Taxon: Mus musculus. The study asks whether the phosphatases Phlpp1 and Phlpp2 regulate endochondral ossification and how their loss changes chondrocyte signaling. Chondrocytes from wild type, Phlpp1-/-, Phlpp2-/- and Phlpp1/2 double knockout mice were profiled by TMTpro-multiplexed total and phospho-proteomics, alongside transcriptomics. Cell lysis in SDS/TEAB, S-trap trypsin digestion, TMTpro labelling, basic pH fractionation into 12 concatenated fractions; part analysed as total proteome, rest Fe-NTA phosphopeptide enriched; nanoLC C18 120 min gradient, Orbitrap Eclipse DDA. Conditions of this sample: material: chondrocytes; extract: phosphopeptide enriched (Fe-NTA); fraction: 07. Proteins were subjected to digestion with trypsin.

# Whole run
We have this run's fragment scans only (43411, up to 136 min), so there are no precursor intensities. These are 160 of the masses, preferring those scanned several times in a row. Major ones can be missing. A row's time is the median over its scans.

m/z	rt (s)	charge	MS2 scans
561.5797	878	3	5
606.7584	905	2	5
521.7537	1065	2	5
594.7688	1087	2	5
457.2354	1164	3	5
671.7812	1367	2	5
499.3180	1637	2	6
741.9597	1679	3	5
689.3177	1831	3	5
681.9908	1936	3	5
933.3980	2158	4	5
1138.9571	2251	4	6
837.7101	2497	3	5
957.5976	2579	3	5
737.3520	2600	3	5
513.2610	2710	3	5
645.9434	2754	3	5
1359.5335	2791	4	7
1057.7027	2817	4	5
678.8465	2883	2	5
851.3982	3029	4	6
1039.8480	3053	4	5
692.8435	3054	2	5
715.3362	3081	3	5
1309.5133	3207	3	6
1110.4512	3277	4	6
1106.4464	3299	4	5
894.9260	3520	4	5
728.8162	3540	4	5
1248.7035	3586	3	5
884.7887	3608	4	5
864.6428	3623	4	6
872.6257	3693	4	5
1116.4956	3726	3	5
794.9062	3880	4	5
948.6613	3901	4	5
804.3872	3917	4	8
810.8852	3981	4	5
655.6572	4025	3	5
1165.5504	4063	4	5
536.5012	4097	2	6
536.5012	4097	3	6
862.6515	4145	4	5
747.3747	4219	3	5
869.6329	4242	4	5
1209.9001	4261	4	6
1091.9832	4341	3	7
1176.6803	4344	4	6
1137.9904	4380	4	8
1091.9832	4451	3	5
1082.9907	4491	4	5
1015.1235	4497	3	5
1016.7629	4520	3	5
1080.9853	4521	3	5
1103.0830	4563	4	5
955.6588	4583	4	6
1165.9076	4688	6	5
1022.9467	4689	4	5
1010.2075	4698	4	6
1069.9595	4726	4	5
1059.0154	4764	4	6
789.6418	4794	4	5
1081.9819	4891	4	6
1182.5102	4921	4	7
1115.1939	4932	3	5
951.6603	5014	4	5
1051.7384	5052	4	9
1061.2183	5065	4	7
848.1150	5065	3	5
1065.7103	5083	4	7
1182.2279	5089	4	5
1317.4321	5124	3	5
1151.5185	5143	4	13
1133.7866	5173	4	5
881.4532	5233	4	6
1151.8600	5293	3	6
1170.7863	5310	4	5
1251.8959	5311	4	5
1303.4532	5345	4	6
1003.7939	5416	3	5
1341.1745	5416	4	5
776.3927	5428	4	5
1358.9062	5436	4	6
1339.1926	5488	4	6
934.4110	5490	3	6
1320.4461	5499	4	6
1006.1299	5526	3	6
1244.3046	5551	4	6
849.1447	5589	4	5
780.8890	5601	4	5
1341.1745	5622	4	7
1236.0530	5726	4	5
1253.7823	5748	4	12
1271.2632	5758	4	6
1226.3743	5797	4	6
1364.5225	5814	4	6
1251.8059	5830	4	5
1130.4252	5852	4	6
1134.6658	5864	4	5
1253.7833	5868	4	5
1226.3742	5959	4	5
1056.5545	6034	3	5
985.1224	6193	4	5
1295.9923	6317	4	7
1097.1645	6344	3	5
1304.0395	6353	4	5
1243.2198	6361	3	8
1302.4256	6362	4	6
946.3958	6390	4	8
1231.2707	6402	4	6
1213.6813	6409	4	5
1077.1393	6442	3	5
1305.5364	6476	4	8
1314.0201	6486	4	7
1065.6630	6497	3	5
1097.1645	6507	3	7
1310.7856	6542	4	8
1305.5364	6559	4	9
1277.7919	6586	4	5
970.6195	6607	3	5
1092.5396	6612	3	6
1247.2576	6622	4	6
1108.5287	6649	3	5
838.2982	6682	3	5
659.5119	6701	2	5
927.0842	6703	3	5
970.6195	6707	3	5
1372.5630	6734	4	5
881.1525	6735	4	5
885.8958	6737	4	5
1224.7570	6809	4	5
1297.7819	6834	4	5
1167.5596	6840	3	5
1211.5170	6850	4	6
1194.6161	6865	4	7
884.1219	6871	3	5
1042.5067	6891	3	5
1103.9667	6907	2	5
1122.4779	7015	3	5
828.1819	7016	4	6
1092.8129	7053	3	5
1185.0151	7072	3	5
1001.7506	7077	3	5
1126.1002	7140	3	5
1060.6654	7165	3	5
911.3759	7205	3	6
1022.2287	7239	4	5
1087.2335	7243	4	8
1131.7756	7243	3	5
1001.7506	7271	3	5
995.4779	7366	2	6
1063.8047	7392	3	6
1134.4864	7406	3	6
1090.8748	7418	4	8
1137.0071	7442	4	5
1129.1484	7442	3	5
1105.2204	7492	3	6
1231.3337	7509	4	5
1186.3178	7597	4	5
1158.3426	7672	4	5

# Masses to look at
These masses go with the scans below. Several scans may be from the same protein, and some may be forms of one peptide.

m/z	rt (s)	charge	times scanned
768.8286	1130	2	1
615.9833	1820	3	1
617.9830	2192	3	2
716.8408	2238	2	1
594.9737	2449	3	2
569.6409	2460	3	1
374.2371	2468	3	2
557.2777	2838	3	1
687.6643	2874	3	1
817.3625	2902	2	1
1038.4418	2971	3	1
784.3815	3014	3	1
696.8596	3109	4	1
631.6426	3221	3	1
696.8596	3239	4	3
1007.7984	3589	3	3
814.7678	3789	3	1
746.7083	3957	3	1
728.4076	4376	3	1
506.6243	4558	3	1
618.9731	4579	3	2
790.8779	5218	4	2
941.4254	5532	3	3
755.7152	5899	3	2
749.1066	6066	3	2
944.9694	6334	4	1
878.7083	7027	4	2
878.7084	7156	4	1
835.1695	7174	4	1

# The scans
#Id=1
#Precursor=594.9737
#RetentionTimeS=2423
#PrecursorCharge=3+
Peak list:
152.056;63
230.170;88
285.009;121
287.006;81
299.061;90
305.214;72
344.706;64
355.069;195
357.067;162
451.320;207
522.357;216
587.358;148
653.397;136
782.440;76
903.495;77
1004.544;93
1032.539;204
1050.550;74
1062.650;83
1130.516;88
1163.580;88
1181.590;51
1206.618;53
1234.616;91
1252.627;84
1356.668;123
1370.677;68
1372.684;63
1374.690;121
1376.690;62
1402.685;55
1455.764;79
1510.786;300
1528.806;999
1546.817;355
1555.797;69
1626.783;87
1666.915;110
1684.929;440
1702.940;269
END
Hits:
1) (+304.21)-RGS(+79.97)TSQEMAK(+304.21) (65%)
2) (+304.21)-RGST(+79.97)SQEMAK(+304.21) (30%)
From: Biorientation of chromosomes in cell division protein 1-like 1 (Bod1l, E9Q6J5)
Ion assignments, taking the likeliest candidate:
* 305.214 = cleaved tag
* 344.706 = b4-H3PO4++
* 451.320 = y1
* 522.357 = y2
* 587.358 = b3-H3PO4
* 653.397 = y3
* 782.440 = y4
* 903.495 = b6-H3PO4
* 1032.539 = b7-H3PO4
* 1130.516 = b7
* 1163.580 = b8-H3PO4
* 1234.616 = b9-H3PO4

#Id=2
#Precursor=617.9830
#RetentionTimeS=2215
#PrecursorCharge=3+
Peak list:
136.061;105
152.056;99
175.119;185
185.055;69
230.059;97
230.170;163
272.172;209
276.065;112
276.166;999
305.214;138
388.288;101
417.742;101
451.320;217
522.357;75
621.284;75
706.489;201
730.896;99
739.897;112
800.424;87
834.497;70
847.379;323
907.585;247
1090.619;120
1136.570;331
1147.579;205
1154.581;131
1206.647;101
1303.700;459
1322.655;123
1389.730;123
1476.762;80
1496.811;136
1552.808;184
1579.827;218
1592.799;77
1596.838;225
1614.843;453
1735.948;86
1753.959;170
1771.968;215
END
Hits:
1) (+304.21)-K(+304.21)TS(+79.97)PETEDTR (85%)
2) (+304.21)-K(+304.21)T(+79.97)SPETEDTR (5%)
From: Msx2-interacting protein (Spen, Q62504)
Ion assignments, taking the likeliest candidate:
* 175.119 = y1
* 276.166 = y2
* 305.214 = cleaved tag
* 621.284 = y5
* 739.897 = b8-H3PO4++
* 847.379 = y7
* 907.585 = b3-H3PO4
* 1579.827 = b9-H3PO4

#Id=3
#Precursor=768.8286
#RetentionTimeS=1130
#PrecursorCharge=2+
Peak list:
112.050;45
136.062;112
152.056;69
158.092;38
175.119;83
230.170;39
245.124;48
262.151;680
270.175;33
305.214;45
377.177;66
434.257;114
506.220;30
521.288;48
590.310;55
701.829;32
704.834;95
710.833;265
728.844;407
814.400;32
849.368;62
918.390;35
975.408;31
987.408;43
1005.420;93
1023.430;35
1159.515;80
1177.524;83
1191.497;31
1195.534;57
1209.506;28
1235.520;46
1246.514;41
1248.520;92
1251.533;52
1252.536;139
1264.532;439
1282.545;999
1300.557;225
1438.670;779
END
Hits:
1) (+304.21)-ESS(+79.97)QNTEDSR (95%)
From: Replication factor C subunit 1 (Rfc1, P35601)
Ion assignments:
* 158.092 = y1-NH3
* 175.119 = y1
* 245.124 = y2-NH3
* 262.151 = y2
* 305.214 = cleaved tag
* 377.177 = y3
* 434.257 = b1
* 506.220 = y4
* 521.288 = b2
* 590.310 = b3-H3PO4
* 849.368 = y7
* 918.390 = y8-H3PO4
* 1005.420 = y9-H3PO4
* 1177.524 = b8-H3PO4

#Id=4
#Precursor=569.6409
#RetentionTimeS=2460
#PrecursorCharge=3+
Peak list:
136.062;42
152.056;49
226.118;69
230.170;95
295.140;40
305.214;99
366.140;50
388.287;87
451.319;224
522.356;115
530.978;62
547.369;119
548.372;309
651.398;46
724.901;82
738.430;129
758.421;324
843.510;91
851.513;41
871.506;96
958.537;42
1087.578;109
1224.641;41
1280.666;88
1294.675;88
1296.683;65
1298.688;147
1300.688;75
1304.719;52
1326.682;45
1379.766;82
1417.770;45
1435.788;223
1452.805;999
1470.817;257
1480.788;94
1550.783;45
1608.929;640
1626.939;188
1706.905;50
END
Hits:
1) (+304.21)-RNNS(+79.97)ISEAK(+304.21) (99%)
From: 1-phosphatidylinositol 4,5-bisphosphate phosphodiesterase beta-3 (Plcb3, P51432)
Ion assignments:
* 305.214 = cleaved tag
* 451.319 = y1
* 522.356 = y2
* 651.398 = y3
* 738.430 = y4
* 758.421 = b4-H3PO4
* 851.513 = y5
* 871.506 = b5-H3PO4
* 958.537 = b6-H3PO4
* 1087.578 = b7-H3PO4
* 1706.905 = precursor

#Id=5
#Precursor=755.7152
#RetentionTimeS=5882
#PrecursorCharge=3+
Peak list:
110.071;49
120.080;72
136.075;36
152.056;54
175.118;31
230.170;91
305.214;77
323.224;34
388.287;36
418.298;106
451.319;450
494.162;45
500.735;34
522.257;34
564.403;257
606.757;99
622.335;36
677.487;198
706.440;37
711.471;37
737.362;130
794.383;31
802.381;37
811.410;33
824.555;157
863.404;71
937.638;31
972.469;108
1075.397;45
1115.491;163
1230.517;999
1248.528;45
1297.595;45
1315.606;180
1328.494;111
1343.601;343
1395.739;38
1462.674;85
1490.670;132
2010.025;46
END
Hits:
1) (+304.21)-STEDGS(+79.97)HDDLFLIK(+304.21) (99%)
From: Zinc finger CCHC domain-containing protein 7 (Zcchc7, B1AX39)
Ion assignments:
* 110.071 = imm(H)
* 120.080 = imm(F)
* 305.214 = cleaved tag
* 451.319 = y1
* 500.735 = b7-H3PO4++
* 564.403 = y2
* 622.335 = b3
* 677.487 = y3
* 737.362 = b4
* 794.383 = b5
* 802.381 = b12-H3PO4++
* 824.555 = y4
* 863.404 = b6-H3PO4
* 937.638 = y5
* 1115.491 = b8-H3PO4
* 1230.517 = b9-H3PO4
* 1328.494 = b9
* 1343.601 = b10-H3PO4
* 1490.670 = b11-H3PO4

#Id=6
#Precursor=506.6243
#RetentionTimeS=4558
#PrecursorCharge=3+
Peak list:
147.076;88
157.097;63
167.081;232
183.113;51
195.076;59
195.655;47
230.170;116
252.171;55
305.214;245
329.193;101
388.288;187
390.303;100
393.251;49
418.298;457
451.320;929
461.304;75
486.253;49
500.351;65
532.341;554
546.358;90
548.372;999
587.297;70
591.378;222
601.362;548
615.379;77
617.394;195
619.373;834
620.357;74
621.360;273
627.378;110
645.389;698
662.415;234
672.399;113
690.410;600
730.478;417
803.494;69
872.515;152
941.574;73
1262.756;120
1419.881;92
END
Hits:
1) (+304.21)-LNSALS(+79.97)PK(+304.21) (99%)
From: Msx2-interacting protein (Spen, Q62504)
Ion assignments:
* 305.214 = cleaved tag
* 390.303 = a1
* 418.298 = b1
* 451.320 = y1
* 532.341 = b2
* 548.372 = y2
* 591.378 = a3
* 601.362 = b3-H2O
* 617.394 = y3-H3PO4
* 619.373 = b3
* 662.415 = a4
* 672.399 = b4-H2O
* 690.410 = b4
* 730.478 = y4-H3PO4
* 803.494 = b5
* 872.515 = b6-H3PO4

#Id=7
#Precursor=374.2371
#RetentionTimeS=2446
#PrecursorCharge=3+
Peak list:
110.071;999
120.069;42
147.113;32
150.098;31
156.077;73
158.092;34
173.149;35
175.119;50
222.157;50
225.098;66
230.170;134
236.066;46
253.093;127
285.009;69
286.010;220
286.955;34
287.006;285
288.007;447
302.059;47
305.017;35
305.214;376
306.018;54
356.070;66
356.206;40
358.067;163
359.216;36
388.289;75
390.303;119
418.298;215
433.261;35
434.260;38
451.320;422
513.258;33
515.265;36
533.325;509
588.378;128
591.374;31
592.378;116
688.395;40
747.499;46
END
Hits: unknown

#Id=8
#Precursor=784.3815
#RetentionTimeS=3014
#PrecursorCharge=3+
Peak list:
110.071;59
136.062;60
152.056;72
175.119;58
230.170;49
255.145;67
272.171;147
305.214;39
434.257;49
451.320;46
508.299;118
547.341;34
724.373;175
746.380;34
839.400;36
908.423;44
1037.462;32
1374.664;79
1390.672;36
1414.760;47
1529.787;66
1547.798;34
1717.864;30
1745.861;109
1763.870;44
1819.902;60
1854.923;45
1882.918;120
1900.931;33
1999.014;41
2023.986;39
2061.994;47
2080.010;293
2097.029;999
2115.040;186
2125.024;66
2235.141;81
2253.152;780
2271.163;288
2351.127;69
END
Hits:
1) (+304.21)-EIQNGTLRES(+79.97)DSEHVPR (90%)
2) (+304.21)-EIQNGT(+79.97)LRESDSEHVPR (5%)
From: Kinectin (Ktn1, Q61595)
Ion assignments, taking the likeliest candidate:
* 110.071 = imm(H)
* 175.119 = y1
* 255.145 = y2-NH3
* 272.171 = y2
* 305.214 = cleaved tag
* 434.257 = b1
* 508.299 = y4
* 547.341 = b2
* 724.373 = y6
* 839.400 = y7
* 908.423 = y8-H3PO4
* 1037.462 = y9-H3PO4
* 1414.760 = b10-H3PO4
* 1529.787 = b11-H3PO4
* 1745.861 = b13-H3PO4
* 1819.902 = y16-H3PO4
* 1882.918 = b14-H3PO4
* 2351.127 = precursor

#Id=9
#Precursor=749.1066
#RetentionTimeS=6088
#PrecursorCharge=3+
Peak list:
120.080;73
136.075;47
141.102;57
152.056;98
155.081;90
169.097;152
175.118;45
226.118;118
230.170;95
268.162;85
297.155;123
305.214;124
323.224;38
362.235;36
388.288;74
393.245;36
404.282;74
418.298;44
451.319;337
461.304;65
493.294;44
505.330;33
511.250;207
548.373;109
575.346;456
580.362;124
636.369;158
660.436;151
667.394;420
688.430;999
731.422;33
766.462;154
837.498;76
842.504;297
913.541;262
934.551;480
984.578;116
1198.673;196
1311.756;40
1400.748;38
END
Hits:
1) (+304.21)-GVNLPGAAVDLPAVSEK(+304.21) (99%)
From: Pyruvate kinase PKM (Pkm, P52480)
Ion assignments:
* 141.102 = internal PA-CO
* 155.081 = internal PG
* 169.097 = internal PA
* 226.118 = internal PGA
* 297.155 = internal PGAA
* 305.214 = cleaved tag
* 362.235 = b1
* 451.319 = y1
* 461.304 = b2
* 511.250 = internal PGAAVD
* 575.346 = b3
* 580.362 = y2
* 660.436 = a4
* 667.394 = y3
* 688.430 = b4
* 766.462 = y4
* 837.498 = y5
* 842.504 = b6
* 913.541 = b7
* 934.551 = y6
* 984.578 = b8
* 1198.673 = b10
* 1311.756 = b11

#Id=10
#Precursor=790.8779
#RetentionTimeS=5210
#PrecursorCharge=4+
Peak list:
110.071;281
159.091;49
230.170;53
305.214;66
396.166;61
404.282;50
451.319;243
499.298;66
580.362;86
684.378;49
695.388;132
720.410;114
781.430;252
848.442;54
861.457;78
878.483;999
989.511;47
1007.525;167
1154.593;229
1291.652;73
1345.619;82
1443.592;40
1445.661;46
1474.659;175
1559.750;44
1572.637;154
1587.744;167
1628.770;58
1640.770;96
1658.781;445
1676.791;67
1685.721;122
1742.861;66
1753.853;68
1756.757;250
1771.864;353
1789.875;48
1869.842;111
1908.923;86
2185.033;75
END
Hits:
1) (+304.21)-EEERPS(+79.97)SEDEIALHFEPPNAPLNR (50%)
2) (+304.21)-EEERPSS(+79.97)EDEIALHFEPPNAPLNR (50%)
From: B-cell lymphoma 6 protein homolog (Bcl6, P41183)
Ion assignments, taking the likeliest candidate:
* 110.071 = imm(H)
* 305.214 = cleaved tag
* 499.298 = y4
* 684.378 = y6
* 781.430 = y7
* 848.442 = b4
* 861.457 = y8-NH3
* 878.483 = y8
* 989.511 = y9-H2O
* 1007.525 = y9
* 1154.593 = y10
* 1291.652 = y11
* 1345.619 = b9-H3PO4
* 1443.592 = b9
* 1474.659 = b10-H3PO4
* 1572.637 = b10
* 1587.744 = b11-H3PO4
* 1658.781 = b12-H3PO4
* 1685.721 = b11
* 1756.757 = b12
* 1771.864 = b13-H3PO4
* 1869.842 = b13
* 1908.923 = b14-H3PO4
* 2185.033 = b16-H3PO4

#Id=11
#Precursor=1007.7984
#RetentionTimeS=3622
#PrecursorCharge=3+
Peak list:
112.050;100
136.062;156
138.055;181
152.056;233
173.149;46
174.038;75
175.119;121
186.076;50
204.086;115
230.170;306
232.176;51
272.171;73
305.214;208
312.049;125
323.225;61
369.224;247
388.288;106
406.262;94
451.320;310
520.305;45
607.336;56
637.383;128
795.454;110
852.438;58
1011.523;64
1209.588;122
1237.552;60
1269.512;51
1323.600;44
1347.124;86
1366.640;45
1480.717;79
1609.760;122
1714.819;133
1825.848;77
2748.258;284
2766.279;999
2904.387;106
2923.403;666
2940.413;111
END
Hits:
1) (+304.21)-TNSSTGLEDRDEFS(+79.97)SSEGTGEK(+304.21) (70%)
2) (+304.21)-TNSSTGLEDRDEFSS(+79.97)SEGTGEK(+304.21) (25%)
From: Biorientation of chromosomes in cell division protein 1-like 1 (Bod1l, E9Q6J5)
Ion assignments, taking the likeliest candidate:
* 305.214 = cleaved tag
* 406.262 = b1
* 451.320 = y1
* 520.305 = b2
* 607.336 = b3
* 637.383 = y3
* 795.454 = y5
* 852.438 = b6
* 1011.523 = y7
* 1209.588 = b9
* 1480.717 = b11
* 1609.760 = b12
* 1714.819 = y13-H3PO4
* 1825.848 = b14-H3PO4

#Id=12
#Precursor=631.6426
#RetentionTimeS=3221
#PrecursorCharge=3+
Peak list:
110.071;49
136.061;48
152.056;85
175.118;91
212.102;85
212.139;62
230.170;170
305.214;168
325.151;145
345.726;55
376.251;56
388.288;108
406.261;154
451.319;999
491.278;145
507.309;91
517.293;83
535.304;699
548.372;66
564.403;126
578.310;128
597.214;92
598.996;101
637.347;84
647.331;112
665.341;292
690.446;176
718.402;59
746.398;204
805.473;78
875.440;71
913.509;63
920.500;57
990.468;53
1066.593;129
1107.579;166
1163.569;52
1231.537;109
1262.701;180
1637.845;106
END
Hits:
1) (+304.21)-TEPNEDDGS(+79.97)IK(+304.21) (99%)
From: Biorientation of chromosomes in cell division protein 1-like 1 (Bod1l, E9Q6J5)
Ion assignments:
* 212.102 = internal PN
* 305.214 = cleaved tag
* 345.726 = y4-H3PO4++
* 406.261 = b1
* 451.319 = y1
* 507.309 = a2
* 517.293 = b2-H2O
* 535.304 = b2
* 564.403 = y2
* 690.446 = y4-H3PO4
* 718.402 = a4
* 746.398 = b4
* 805.473 = y5-H3PO4
* 875.440 = b5
* 920.500 = y6-H3PO4
* 990.468 = b6
* 1231.537 = b9-H3PO4

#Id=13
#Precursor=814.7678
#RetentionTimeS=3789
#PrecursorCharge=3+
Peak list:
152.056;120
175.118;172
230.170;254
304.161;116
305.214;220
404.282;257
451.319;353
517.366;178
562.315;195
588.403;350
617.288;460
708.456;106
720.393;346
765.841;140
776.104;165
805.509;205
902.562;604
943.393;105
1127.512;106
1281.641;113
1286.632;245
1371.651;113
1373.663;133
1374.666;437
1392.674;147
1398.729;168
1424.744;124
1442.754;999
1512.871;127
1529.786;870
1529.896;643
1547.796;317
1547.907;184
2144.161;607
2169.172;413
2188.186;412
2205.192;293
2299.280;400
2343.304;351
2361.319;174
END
Hits:
1) (+304.21)-AADS(+79.97)GERPLATSPPGTVK(+304.21) (50%)
2) (+304.21)-AADSGERPLATS(+79.97)PPGTVK(+304.21) (35%)
3) (+304.21)-AADSGERPLAT(+79.97)SPPGTVK(+304.21) (5%)
From: Protein Wiz (Wiz, O88286)
Ion assignments, taking the likeliest candidate:
* 305.214 = cleaved tag
* 451.319 = y1
* 562.315 = b3
* 708.456 = y4
* 805.509 = y5
* 902.562 = y6
* 1442.754 = b12-H3PO4

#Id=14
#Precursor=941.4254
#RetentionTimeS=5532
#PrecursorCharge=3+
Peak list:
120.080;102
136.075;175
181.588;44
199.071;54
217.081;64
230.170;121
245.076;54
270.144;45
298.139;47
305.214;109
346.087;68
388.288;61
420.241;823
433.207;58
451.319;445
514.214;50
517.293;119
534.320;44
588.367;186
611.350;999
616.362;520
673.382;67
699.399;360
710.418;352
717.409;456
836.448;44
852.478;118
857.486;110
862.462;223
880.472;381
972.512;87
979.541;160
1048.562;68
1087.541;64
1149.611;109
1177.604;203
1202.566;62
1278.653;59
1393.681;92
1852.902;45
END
Hits:
1) (+304.21)-DPVTYVS(+79.97)ETDEDDDFVC(+57.02)K(+304.21) (90%)
2) (+304.21)-DPVTYVSET(+79.97)DEDDDFVC(+57.02)K(+304.21) (5%)
From: Replication factor C subunit 1 (Rfc1, P35601)
Ion assignments, taking the likeliest candidate:
* 120.080 = imm(F)
* 136.075 = imm(Y)
* 199.071 = internal TD-H2O
* 217.081 = internal TD
* 245.076 = internal DE
* 305.214 = cleaved tag
* 346.087 = internal DDD
* 420.241 = b1
* 451.319 = y1
* 517.293 = b2
* 588.367 = a3
* 611.350 = y2
* 616.362 = b3
* 699.399 = b4-H2O
* 710.418 = y3
* 717.409 = b4
* 852.478 = a5
* 857.486 = y4
* 862.462 = b5-H2O
* 880.472 = b5
* 972.512 = y5
* 979.541 = b6
* 1048.562 = b7-H3PO4
* 1087.541 = y6
* 1177.604 = b8-H3PO4
* 1202.566 = y7
* 1278.653 = b9-H3PO4
* 1393.681 = b10-H3PO4

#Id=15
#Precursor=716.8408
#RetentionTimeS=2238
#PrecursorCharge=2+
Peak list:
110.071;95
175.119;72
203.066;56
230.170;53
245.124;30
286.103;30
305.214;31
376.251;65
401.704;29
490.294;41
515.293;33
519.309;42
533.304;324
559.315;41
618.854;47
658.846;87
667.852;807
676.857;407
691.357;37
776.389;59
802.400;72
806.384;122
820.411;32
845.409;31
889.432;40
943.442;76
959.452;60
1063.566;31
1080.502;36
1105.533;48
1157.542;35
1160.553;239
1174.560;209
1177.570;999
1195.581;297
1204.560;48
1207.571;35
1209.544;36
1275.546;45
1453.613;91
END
Hits:
1) (+304.21)-ANS(+79.97)QDSLASR (99%)
From: Microtubule-associated protein 1S (Map1s, Q8C052)
Ion assignments:
* 175.119 = y1
* 245.124 = y2-NH3
* 305.214 = cleaved tag
* 376.251 = b1
* 490.294 = b2
* 515.293 = y5-H2O
* 533.304 = y5
* 559.315 = b3-H3PO4
* 667.852 = precursor-H3PO4++
* 776.389 = y7
* 802.400 = b5-H3PO4
* 845.409 = y8-H3PO4
* 889.432 = b6-H3PO4
* 959.452 = y9-H3PO4

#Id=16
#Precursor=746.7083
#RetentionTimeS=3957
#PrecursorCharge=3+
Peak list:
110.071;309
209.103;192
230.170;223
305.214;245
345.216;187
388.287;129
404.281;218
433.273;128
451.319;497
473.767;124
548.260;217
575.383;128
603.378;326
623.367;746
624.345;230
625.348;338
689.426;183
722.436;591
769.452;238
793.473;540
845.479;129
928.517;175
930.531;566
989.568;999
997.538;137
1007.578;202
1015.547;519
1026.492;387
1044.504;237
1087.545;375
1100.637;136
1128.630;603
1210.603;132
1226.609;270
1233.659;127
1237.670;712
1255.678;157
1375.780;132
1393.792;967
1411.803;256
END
Hits:
1) (+304.21)-VPAS(+79.97)PQSQSSSQSPLTPR (20%)
2) (+304.21)-VPASPQSQSSSQS(+79.97)PLTPR (15%)
3) (+304.21)-S(+79.97)NPDLHFDAERLVQGR (5%)
4) (+304.21)-VPASPQSQSSSQSPLT(+79.97)PR (5%)
From: Histone-lysine N-methyltransferase 2D (Kmt2d, Q6PDK2), if the peptide is right
Ion assignments, taking the likeliest candidate:
* 305.214 = cleaved tag
* 404.281 = b1
* 1255.678 = b10-H3PO4

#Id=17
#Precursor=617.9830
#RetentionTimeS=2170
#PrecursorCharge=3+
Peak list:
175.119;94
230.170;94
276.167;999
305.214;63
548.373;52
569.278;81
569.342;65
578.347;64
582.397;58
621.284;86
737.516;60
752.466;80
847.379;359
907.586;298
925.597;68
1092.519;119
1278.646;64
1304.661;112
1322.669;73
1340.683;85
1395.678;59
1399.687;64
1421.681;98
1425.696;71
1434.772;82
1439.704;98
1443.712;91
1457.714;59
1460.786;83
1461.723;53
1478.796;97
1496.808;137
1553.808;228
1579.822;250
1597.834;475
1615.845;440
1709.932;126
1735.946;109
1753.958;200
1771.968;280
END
The same precursor as scan 2. Shared peaks include scan 2's y1, y2, y5 and y7.
Hits:
1) (+304.21)-K(+304.21)TS(+79.97)PETEDTR (95%)
From: Msx2-interacting protein (Spen, Q62504)
Ion assignments:
* 175.119 = y1
* 276.167 = y2
* 305.214 = cleaved tag
* 621.284 = y5
* 737.516 = b1
* 847.379 = y7
* 907.586 = b3-H3PO4
* 1478.796 = b8-H3PO4

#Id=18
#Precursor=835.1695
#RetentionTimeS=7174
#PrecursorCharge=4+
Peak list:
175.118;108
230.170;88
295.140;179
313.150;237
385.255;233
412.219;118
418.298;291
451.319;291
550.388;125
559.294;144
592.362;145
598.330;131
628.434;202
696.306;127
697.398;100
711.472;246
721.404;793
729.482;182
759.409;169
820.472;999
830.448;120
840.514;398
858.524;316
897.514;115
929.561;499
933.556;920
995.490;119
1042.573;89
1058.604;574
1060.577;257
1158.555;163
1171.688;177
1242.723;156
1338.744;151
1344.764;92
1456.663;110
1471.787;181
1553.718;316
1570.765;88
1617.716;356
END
Hits:
1) (+304.21)-LPLTEAELALIAT(+79.97)PPEDSDM(+15.99)ASLQQQR (90%)
2) (+304.21)-LPLTEAELALIATPPEDS(+79.97)DM(+15.99)ASLQQQR (10%)
From: Perilipin-3 (Plin3, Q9DBG5)
Ion assignments, taking the likeliest candidate:
* 175.118 = y1
* 418.298 = b1
* 559.294 = y4
* 628.434 = b3
* 711.472 = b4-H2O
* 729.482 = b4
* 759.409 = y6
* 830.448 = y7
* 840.514 = b5-H2O
* 858.524 = b5
* 929.561 = b6
* 1058.604 = b7
* 1171.688 = b8
* 1242.723 = b9
* 1456.663 = y13-CH4SO
* 1553.718 = y14-CH4SO
* 1617.716 = y14

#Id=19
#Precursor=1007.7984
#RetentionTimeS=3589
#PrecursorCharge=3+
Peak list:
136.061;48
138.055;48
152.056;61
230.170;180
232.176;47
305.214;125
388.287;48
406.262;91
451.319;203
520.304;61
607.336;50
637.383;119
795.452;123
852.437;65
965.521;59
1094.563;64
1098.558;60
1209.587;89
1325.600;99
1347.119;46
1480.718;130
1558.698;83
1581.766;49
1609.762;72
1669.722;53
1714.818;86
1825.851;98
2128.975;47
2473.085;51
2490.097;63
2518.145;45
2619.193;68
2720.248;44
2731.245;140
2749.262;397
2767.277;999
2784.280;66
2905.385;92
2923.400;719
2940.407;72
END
Hits:
1) (+304.21)-TNSSTGLEDRDEFS(+79.97)SSEGTGEK(+304.21) (95%)
From: Biorientation of chromosomes in cell division protein 1-like 1 (Bod1l, E9Q6J5)
Ion assignments:
* 305.214 = cleaved tag
* 406.262 = b1
* 451.319 = y1
* 520.304 = b2
* 607.336 = b3
* 637.383 = y3
* 795.452 = y5
* 852.437 = b6
* 965.521 = b7
* 1094.563 = b8
* 1098.558 = y8
* 1209.587 = b9
* 1480.718 = b11
* 1581.766 = a12
* 1609.762 = b12
* 1714.818 = y13-H3PO4
* 1825.851 = b14-H3PO4
* 2473.085 = b21-H3PO4
* 2518.145 = y21-H3PO4

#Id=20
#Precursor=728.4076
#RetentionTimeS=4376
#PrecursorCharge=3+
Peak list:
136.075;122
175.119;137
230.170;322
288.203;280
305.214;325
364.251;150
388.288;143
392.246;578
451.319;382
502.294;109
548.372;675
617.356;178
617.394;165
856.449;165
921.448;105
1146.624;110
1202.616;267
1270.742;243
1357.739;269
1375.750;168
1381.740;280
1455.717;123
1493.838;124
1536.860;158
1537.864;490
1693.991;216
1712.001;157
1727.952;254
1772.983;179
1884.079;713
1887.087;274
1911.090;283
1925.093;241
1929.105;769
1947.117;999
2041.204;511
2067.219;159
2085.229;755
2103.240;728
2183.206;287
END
Hits:
1) (+304.21)-SPQLSLSPRPTS(+79.97)PK(+304.21) (90%)
From: Protein Wiz (Wiz, O88286)
Ion assignments:
* 305.214 = cleaved tag
* 364.251 = a1
* 392.246 = b1
* 451.319 = y1
* 548.372 = y2
* 617.356 = b3
* 617.394 = y3-H3PO4
* 1270.742 = b9
* 1537.864 = b12-H3PO4
* 1693.991 = y13-H3PO4
* 2183.206 = precursor

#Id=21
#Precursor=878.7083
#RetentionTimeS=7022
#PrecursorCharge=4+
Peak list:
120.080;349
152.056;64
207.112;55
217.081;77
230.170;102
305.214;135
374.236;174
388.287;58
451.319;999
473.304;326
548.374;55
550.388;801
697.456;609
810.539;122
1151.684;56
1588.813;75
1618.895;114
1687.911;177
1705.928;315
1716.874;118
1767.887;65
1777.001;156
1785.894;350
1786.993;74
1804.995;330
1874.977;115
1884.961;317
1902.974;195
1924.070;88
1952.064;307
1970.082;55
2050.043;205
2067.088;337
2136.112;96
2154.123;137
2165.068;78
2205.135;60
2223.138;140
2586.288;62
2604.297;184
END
Hits:
1) (+304.21)-SVPNT(+79.97)PLRPNQQSVFN(+0.98)SSFSELFVK(+304.21) (85%)
From: Thyroid hormone receptor interactor 11 (Trip11, B2RY51)
Ion assignments:
* 120.080 = imm(F)
* 217.081 = internal SE
* 305.214 = cleaved tag
* 451.319 = y1
* 473.304 = b2-H2O
* 550.388 = y2
* 697.456 = y3
* 810.539 = y4
* 1151.684 = b8-H3PO4
* 1588.813 = b11
* 1618.895 = b12-H3PO4
* 1705.928 = b13-H3PO4
* 1716.874 = b12
* 1785.894 = b13-H2O
* 1804.995 = b14-H3PO4
* 1874.977 = a14
* 1884.961 = b14-H2O
* 1902.974 = b14
* 1952.064 = b15-H3PO4
* 2050.043 = b15
* 2067.088 = b16-H3PO4
* 2154.123 = b17-H3PO4
* 2165.068 = b16
* 2604.297 = b21-H3PO4

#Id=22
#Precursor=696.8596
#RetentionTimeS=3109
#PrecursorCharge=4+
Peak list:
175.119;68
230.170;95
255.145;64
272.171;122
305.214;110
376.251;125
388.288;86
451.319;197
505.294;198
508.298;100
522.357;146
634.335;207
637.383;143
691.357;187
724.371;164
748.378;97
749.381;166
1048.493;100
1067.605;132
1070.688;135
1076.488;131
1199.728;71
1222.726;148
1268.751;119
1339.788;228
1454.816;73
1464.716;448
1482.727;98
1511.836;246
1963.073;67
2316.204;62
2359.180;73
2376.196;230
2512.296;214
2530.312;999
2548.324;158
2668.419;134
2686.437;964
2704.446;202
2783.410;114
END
Relative to scan 8, the neutral mass is about 433.29 Da heavier. Recurring here: that scan's y1, y2, y4 and y6.
Hits:
1) (+304.21)-K(+304.21)EIQN(+0.98)GT(+79.97)LRESDSEHVPR (85%)
From: Kinectin (Ktn1, Q61595)
Ion assignments:
* 175.119 = y1
* 255.145 = y2-NH3
* 272.171 = y2
* 305.214 = cleaved tag
* 508.298 = y4
* 724.371 = y6
* 1222.726 = b5
* 1464.716 = y13-H3PO4
* 1963.073 = b12-H3PO4
* 2316.204 = b15-H3PO4

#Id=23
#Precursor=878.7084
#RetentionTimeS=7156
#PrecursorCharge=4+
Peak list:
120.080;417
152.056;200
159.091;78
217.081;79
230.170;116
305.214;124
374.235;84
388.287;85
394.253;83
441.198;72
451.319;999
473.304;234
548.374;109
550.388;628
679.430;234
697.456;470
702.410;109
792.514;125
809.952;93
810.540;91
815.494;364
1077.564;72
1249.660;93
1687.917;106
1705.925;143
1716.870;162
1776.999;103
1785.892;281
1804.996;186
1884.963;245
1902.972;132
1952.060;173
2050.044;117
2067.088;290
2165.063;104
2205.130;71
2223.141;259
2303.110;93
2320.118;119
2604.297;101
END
The same precursor as scan 21, but 2 min later. The peaks in common include that scan's b12, b14, b15, b16, y1, y2, y3 and y4.
Hits:
1) (+304.21)-SVPNT(+79.97)PLRPNQQSVFN(+0.98)SSFSELFVK(+304.21) (90%)
From: Thyroid hormone receptor interactor 11 (Trip11, B2RY51)
Ion assignments:
* 120.080 = imm(F)
* 217.081 = internal SE
* 305.214 = cleaved tag
* 451.319 = y1
* 473.304 = b2-H2O
* 550.388 = y2
* 697.456 = y3
* 702.410 = b4
* 809.952 = b12-H3PO4++
* 810.540 = y4
* 1077.564 = b17-H3PO4++
* 1249.660 = b8
* 1705.925 = b13-H3PO4
* 1716.870 = b12
* 1785.892 = b13-H2O
* 1804.996 = b14-H3PO4
* 1884.963 = b14-H2O
* 1902.972 = b14
* 1952.060 = b15-H3PO4
* 2050.044 = b15
* 2067.088 = b16-H3PO4
* 2165.063 = b16
* 2604.297 = b21-H3PO4

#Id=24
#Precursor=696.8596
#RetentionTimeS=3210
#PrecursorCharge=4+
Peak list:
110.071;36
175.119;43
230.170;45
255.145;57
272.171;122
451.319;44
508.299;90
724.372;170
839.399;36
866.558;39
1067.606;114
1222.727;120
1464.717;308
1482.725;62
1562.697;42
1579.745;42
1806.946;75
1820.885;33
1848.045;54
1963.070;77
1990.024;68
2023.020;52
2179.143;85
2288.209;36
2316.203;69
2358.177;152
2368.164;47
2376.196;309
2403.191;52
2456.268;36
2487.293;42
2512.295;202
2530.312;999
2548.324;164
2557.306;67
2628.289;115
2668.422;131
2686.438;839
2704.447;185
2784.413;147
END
The same precursor as scan 22, but 2 min later. Shared peaks include that scan's b5, y1, y2, y4 and y6.
Hits:
1) (+304.21)-K(+304.21)EIQN(+0.98)GT(+79.97)LRESDSEHVPR (85%)
From: Kinectin (Ktn1, Q61595)
Ion assignments:
* 110.071 = imm(H)
* 175.119 = y1
* 255.145 = y2-NH3
* 272.171 = y2
* 508.299 = y4
* 724.372 = y6
* 839.399 = y7
* 866.558 = b2
* 1222.727 = b5
* 1464.717 = y13-H3PO4
* 1562.697 = y13
* 1579.745 = y14-H3PO4
* 1820.885 = y16-H3PO4
* 1848.045 = b11-H3PO4
* 1963.070 = b12-H3PO4
* 2179.143 = b14-H3PO4
* 2316.203 = b15-H3PO4
* 2784.413 = precursor

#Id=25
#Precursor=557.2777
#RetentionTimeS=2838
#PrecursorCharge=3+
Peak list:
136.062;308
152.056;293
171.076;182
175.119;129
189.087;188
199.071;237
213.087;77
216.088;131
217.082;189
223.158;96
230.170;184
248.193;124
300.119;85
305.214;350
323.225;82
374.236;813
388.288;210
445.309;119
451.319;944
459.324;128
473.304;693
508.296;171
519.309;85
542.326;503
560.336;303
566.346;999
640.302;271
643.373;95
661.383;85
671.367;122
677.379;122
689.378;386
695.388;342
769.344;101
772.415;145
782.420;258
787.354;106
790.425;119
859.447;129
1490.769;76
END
Hits:
1) (+304.21)-S(+79.97)VSETSEDK(+304.21) (99%)
From: Biorientation of chromosomes in cell division protein 1-like 1 (Bod1l, E9Q6J5)
Ion assignments:
* 171.076 = internal TS-H2O
* 189.087 = internal TS
* 199.071 = internal SE-H2O
* 217.082 = internal SE
* 305.214 = cleaved tag
* 451.319 = y1
* 473.304 = b2-H3PO4
* 560.336 = b3-H3PO4
* 566.346 = y2
* 640.302 = b3-H2O
* 677.379 = y3-H2O
* 689.378 = b4-H3PO4
* 695.388 = y3
* 769.344 = b4-H2O
* 782.420 = y4
* 787.354 = b4
* 790.425 = b5-H3PO4

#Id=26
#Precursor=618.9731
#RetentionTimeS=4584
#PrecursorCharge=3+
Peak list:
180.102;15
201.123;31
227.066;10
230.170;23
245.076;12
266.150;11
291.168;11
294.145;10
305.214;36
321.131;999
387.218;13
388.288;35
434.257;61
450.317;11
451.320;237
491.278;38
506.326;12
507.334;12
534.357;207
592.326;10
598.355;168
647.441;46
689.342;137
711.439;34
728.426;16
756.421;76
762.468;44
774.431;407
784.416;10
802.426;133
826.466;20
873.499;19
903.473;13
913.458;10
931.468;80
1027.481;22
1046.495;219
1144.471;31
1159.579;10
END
Hits:
1) (+304.21)-EGES(+79.97)LEDLM(+15.99)K(+304.21) (99%)
From: Plastin-2 (Lcp1, Q61233)
Ion assignments:
* 291.168 = y2-NH3++
* 305.214 = cleaved tag
* 434.257 = b1
* 451.320 = y1
* 491.278 = b2
* 534.357 = y2-CH4SO
* 592.326 = a3
* 598.355 = y2
* 647.441 = y3-CH4SO
* 689.342 = b4-H3PO4
* 711.439 = y3
* 762.468 = y4-CH4SO
* 802.426 = b5-H3PO4
* 826.466 = y4
* 931.468 = b6-H3PO4
* 1046.495 = b7-H3PO4
* 1144.471 = b7
* 1159.579 = b8-H3PO4

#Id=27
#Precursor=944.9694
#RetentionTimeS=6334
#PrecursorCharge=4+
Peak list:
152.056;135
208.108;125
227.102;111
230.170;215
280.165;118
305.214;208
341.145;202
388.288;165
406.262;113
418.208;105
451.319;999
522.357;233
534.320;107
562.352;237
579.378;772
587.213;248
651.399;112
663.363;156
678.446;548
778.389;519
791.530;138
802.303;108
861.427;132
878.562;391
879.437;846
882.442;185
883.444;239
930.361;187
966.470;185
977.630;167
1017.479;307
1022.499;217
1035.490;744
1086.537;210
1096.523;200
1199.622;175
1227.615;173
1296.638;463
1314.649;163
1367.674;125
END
Hits:
1) (+304.21)-TQEDTSS(+79.97)PLSAAGQPENMDSQQLVSLVQK(+304.21) (85%)
From: Transformation/transcription domain-associated protein (Trrap, Q80YV3)
Ion assignments:
* 227.102 = internal PE
* 305.214 = cleaved tag
* 341.145 = internal PEN
* 406.262 = b1
* 451.319 = y1
* 534.320 = b2
* 562.352 = y2-NH3
* 579.378 = y2
* 587.213 = internal PENMD
* 663.363 = b3
* 678.446 = y3
* 778.389 = b4
* 791.530 = y4
* 861.427 = b5-H2O
* 878.562 = y5
* 879.437 = b5
* 966.470 = b6
* 977.630 = y6
* 1035.490 = b7-H3PO4

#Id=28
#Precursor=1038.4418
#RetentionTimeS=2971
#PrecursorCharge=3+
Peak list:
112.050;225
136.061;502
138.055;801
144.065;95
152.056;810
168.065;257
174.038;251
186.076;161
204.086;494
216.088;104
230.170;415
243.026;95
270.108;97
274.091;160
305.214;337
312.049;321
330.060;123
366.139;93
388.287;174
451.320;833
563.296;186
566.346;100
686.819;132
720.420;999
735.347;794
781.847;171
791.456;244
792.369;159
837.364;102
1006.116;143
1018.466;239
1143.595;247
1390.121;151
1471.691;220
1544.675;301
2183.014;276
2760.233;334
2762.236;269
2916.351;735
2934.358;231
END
Hits:
1) (+304.21)-GEEDGPEERS(+79.97)GDETPGS(+79.97)EAPGDK(+304.21) (80%)
2) (+304.21)-GEEDGPEERS(+79.97)GDET(+79.97)PGSEAPGDK(+304.21) (10%)
3) (+304.21)-GEEDGPEERSGDET(+79.97)PGS(+79.97)EAPGDK(+304.21) (5%)
From: Heterogeneous nuclear ribonucleoprotein U-like protein 2 (Hnrnpul2, Q00PI9)
Ion assignments, taking the likeliest candidate:
* 270.108 = internal DGP
* 305.214 = cleaved tag
* 451.320 = y1
* 566.346 = y2
* 686.819 = b10-H3PO4++
* 720.420 = y4
* 735.347 = b4
* 791.456 = y5
* 792.369 = b5
* 837.364 = b13-H3PO4++
* 1018.466 = b7
* 1143.595 = y9-H3PO4
* 1544.675 = b12-H3PO4

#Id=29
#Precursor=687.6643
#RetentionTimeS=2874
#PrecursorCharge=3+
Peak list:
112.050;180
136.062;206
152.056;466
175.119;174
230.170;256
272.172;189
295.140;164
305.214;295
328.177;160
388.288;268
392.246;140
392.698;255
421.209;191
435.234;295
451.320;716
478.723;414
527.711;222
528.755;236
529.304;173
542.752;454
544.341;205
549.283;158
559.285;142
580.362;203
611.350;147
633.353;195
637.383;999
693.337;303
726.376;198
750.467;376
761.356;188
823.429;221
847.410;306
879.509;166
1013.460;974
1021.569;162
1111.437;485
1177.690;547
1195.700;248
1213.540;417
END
Hits:
1) (+304.21)-SHGS(+79.97)EGDGAEIGEK(+304.21) (99%)
From: Cytoplasmic dynein 2 light intermediate chain 1 (Dync2li1, Q8K0T2)
Ion assignments:
* 305.214 = cleaved tag
* 328.177 = b4-H3PO4++
* 392.246 = b1
* 392.698 = b5-H3PO4++
* 421.209 = b6-H3PO4++
* 451.320 = y1
* 478.723 = b7-H3PO4++
* 527.711 = b7++
* 529.304 = b2
* 542.752 = b9-H3PO4++
* 580.362 = y2
* 637.383 = y3
* 750.467 = y4
* 879.509 = y5
* 1013.460 = b8-H3PO4
* 1111.437 = b8
* 1213.540 = b10-H3PO4

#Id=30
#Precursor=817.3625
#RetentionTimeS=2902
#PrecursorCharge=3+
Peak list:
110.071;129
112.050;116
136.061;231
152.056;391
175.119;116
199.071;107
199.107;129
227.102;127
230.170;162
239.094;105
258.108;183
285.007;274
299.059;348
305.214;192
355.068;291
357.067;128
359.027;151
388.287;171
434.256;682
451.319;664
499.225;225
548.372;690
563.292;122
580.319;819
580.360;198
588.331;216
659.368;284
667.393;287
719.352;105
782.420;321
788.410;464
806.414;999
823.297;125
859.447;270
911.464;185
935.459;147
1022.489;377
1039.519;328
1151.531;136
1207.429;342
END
Hits:
1) (+304.21)-EPGAEAES(+79.97)GSESEPEPGPGPR (65%)
2) (+304.21)-EPGAEAESGS(+79.97)ESEPEPGPGPR (35%)
From: Protein unc-119 homolog A (Unc119, Q9Z2R6)
Ion assignments, taking the likeliest candidate:
* 175.119 = y1
* 199.107 = internal EP-CO
* 227.102 = internal EP
* 258.108 = internal GAE
* 305.214 = cleaved tag
* 434.256 = b1
* 563.292 = y6-NH3
* 580.319 = y6
* 588.331 = b3
* 659.368 = b4
* 788.410 = b5
* 806.414 = y8
* 859.447 = b6
* 935.459 = y9
* 1022.489 = y10
* 1151.531 = y11

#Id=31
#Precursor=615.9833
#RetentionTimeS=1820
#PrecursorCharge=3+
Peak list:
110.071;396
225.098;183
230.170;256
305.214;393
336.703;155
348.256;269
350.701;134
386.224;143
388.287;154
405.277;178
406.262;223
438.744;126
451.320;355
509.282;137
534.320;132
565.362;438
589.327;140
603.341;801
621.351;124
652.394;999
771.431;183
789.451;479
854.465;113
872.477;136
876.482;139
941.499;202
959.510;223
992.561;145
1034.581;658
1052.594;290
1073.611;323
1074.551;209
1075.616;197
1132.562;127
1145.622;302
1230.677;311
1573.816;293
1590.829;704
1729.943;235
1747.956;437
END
Hits:
1) (+304.21)-TQS(+79.97)PATSHSNK(+304.21) (99%)
From: Zinc finger CCHC domain-containing protein 7 (Zcchc7, B1AX39)
Ion assignments:
* 110.071 = imm(H)
* 225.098 = internal SH
* 305.214 = cleaved tag
* 386.224 = y4-H2O++
* 406.262 = b1
* 438.744 = y5++
* 451.320 = y1
* 534.320 = b2
* 565.362 = y2
* 603.341 = b3-H3PO4
* 652.394 = y3
* 771.431 = b5-H3PO4
* 789.451 = y4
* 872.477 = b6-H3PO4
* 876.482 = y5
* 959.510 = b7-H3PO4
* 1145.622 = y8

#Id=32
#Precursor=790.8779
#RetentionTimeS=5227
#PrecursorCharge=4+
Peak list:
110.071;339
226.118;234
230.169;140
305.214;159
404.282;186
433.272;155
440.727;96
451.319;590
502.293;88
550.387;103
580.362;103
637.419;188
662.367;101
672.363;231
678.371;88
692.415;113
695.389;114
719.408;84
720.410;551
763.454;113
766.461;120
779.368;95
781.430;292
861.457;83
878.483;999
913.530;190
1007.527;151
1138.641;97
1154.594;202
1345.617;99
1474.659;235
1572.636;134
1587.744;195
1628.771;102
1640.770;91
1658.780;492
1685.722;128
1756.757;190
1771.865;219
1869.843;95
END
Hits:
1) (+304.21)-EEERPSS(+79.97)EDEIALHFEPPNAPLNR (50%)
2) (+304.21)-EEERPS(+79.97)SEDEIALHFEPPNAPLNR (40%)
From: B-cell lymphoma 6 protein homolog (Bcl6, P41183)
Ion assignments, taking the likeliest candidate:
* 110.071 = imm(H)
* 305.214 = cleaved tag
* 781.430 = y7
* 861.457 = y8-NH3
* 878.483 = y8
* 1007.527 = y9
* 1154.594 = y10
* 1345.617 = b9-H3PO4
* 1474.659 = b10-H3PO4
* 1572.636 = b10
* 1587.744 = b11-H3PO4
* 1658.780 = b12-H3PO4
* 1685.722 = b11
* 1756.757 = b12
* 1771.865 = b13-H3PO4
* 1869.843 = b13

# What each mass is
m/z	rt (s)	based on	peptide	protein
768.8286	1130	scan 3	(+304.21)-ESS(+79.97)QNTEDSR	Rfc1
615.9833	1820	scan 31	(+304.21)-TQS(+79.97)PATSHSNK(+304.21)	Zcchc7
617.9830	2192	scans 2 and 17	(+304.21)-K(+304.21)TS(+79.97)PETEDTR	Spen
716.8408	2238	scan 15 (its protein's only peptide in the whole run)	(+304.21)-ANS(+79.97)QDSLASR	Map1s (rests on one peptide)
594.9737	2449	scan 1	(+304.21)-RGS(+79.97)TSQEMAK(+304.21) (site uncertain)	Bod1l
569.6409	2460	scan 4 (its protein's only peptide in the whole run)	(+304.21)-RNNS(+79.97)ISEAK(+304.21)	Plcb3 (rests on one peptide)
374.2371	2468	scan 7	unassigned	-
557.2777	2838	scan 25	(+304.21)-S(+79.97)VSETSEDK(+304.21)	Bod1l
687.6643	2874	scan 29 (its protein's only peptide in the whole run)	(+304.21)-SHGS(+79.97)EGDGAEIGEK(+304.21)	Dync2li1 (rests on one peptide)
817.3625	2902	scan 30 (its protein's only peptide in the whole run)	(+304.21)-EPGAEAES(+79.97)GSESEPEPGPGPR (site uncertain)	Unc119 (rests on one peptide)
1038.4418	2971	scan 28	(+304.21)-GEEDGPEERS(+79.97)GDETPGS(+79.97)EAPGDK(+304.21) (site uncertain)	Hnrnpul2
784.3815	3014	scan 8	(+304.21)-EIQNGTLRES(+79.97)DSEHVPR (site uncertain)	Ktn1
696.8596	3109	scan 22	(+304.21)-K(+304.21)EIQN(+0.98)GT(+79.97)LRESDSEHVPR	Ktn1
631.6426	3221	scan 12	(+304.21)-TEPNEDDGS(+79.97)IK(+304.21)	Bod1l
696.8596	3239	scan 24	(+304.21)-K(+304.21)EIQN(+0.98)GT(+79.97)LRESDSEHVPR	Ktn1
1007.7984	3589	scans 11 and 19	(+304.21)-TNSSTGLEDRDEFS(+79.97)SSEGTGEK(+304.21)	Bod1l
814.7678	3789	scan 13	(+304.21)-AADS(+79.97)GERPLATSPPGTVK(+304.21) (site uncertain)	Wiz
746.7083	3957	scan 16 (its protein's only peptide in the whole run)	(+304.21)-VPAS(+79.97)PQSQSSSQSPLTPR (only a guess)	Kmt2d, if the peptide is right (rests on one peptide)
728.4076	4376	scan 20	(+304.21)-SPQLSLSPRPTS(+79.97)PK(+304.21)	Wiz
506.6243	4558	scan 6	(+304.21)-LNSALS(+79.97)PK(+304.21)	Spen
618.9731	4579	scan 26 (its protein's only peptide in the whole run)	(+304.21)-EGES(+79.97)LEDLM(+15.99)K(+304.21)	Lcp1 (rests on one peptide)
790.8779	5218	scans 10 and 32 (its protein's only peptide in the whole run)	(+304.21)-EEERPS(+79.97)SEDEIALHFEPPNAPLNR (site uncertain)	Bcl6 (rests on one peptide)
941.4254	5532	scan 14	(+304.21)-DPVTYVS(+79.97)ETDEDDDFVC(+57.02)K(+304.21) (site uncertain)	Rfc1
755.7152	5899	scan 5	(+304.21)-STEDGS(+79.97)HDDLFLIK(+304.21)	Zcchc7
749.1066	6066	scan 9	(+304.21)-GVNLPGAAVDLPAVSEK(+304.21)	Pkm
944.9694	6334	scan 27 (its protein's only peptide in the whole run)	(+304.21)-TQEDTSS(+79.97)PLSAAGQPENMDSQQLVSLVQK(+304.21)	Trrap (rests on one peptide)
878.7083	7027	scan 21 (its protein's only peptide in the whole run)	(+304.21)-SVPNT(+79.97)PLRPNQQSVFN(+0.98)SSFSELFVK(+304.21)	Trip11 (rests on one peptide)
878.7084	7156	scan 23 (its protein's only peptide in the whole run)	(+304.21)-SVPNT(+79.97)PLRPNQQSVFN(+0.98)SSFSELFVK(+304.21)	Trip11 (rests on one peptide)
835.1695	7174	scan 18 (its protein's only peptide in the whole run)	(+304.21)-LPLTEAELALIAT(+79.97)PPEDSDM(+15.99)ASLQQQR (site uncertain)	Plin3 (rests on one peptide)

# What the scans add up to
- Scans 1, 11, 12, 19 and 25: 4 peptides of Biorientation of chromosomes in cell division protein 1-like 1 (Bod1l, E9Q6J5). These scans cover residues 1069-1078, 2764-2796 and 2907-2915 of its 3032 residues.
- Scans 2, 6 and 17: 2 peptides of Msx2-interacting protein (Spen, Q62504). These scans cover residues 1020-1029 and 1072-1079 of its 3644 residues.
- Scans 3 and 14: 2 peptides of Replication factor C subunit 1 (Rfc1, P35601). These scans cover residues 101-118 and 187-196 of its 1131 residues.
- Scans 5 and 31: 2 peptides of Zinc finger CCHC domain-containing protein 7 (Zcchc7, B1AX39). These scans cover residues 115-125 and 517-530 of its 541 residues.
- Scans 8, 22 and 24: 2 peptides of Kinectin (Ktn1, Q61595). These scans cover residues 65-82 of its 1327 residues.
- Scans 13 and 20: 2 peptides of Protein Wiz (Wiz, O88286). These scans cover residues 1039-1052 and 1539-1556 of its 1684 residues.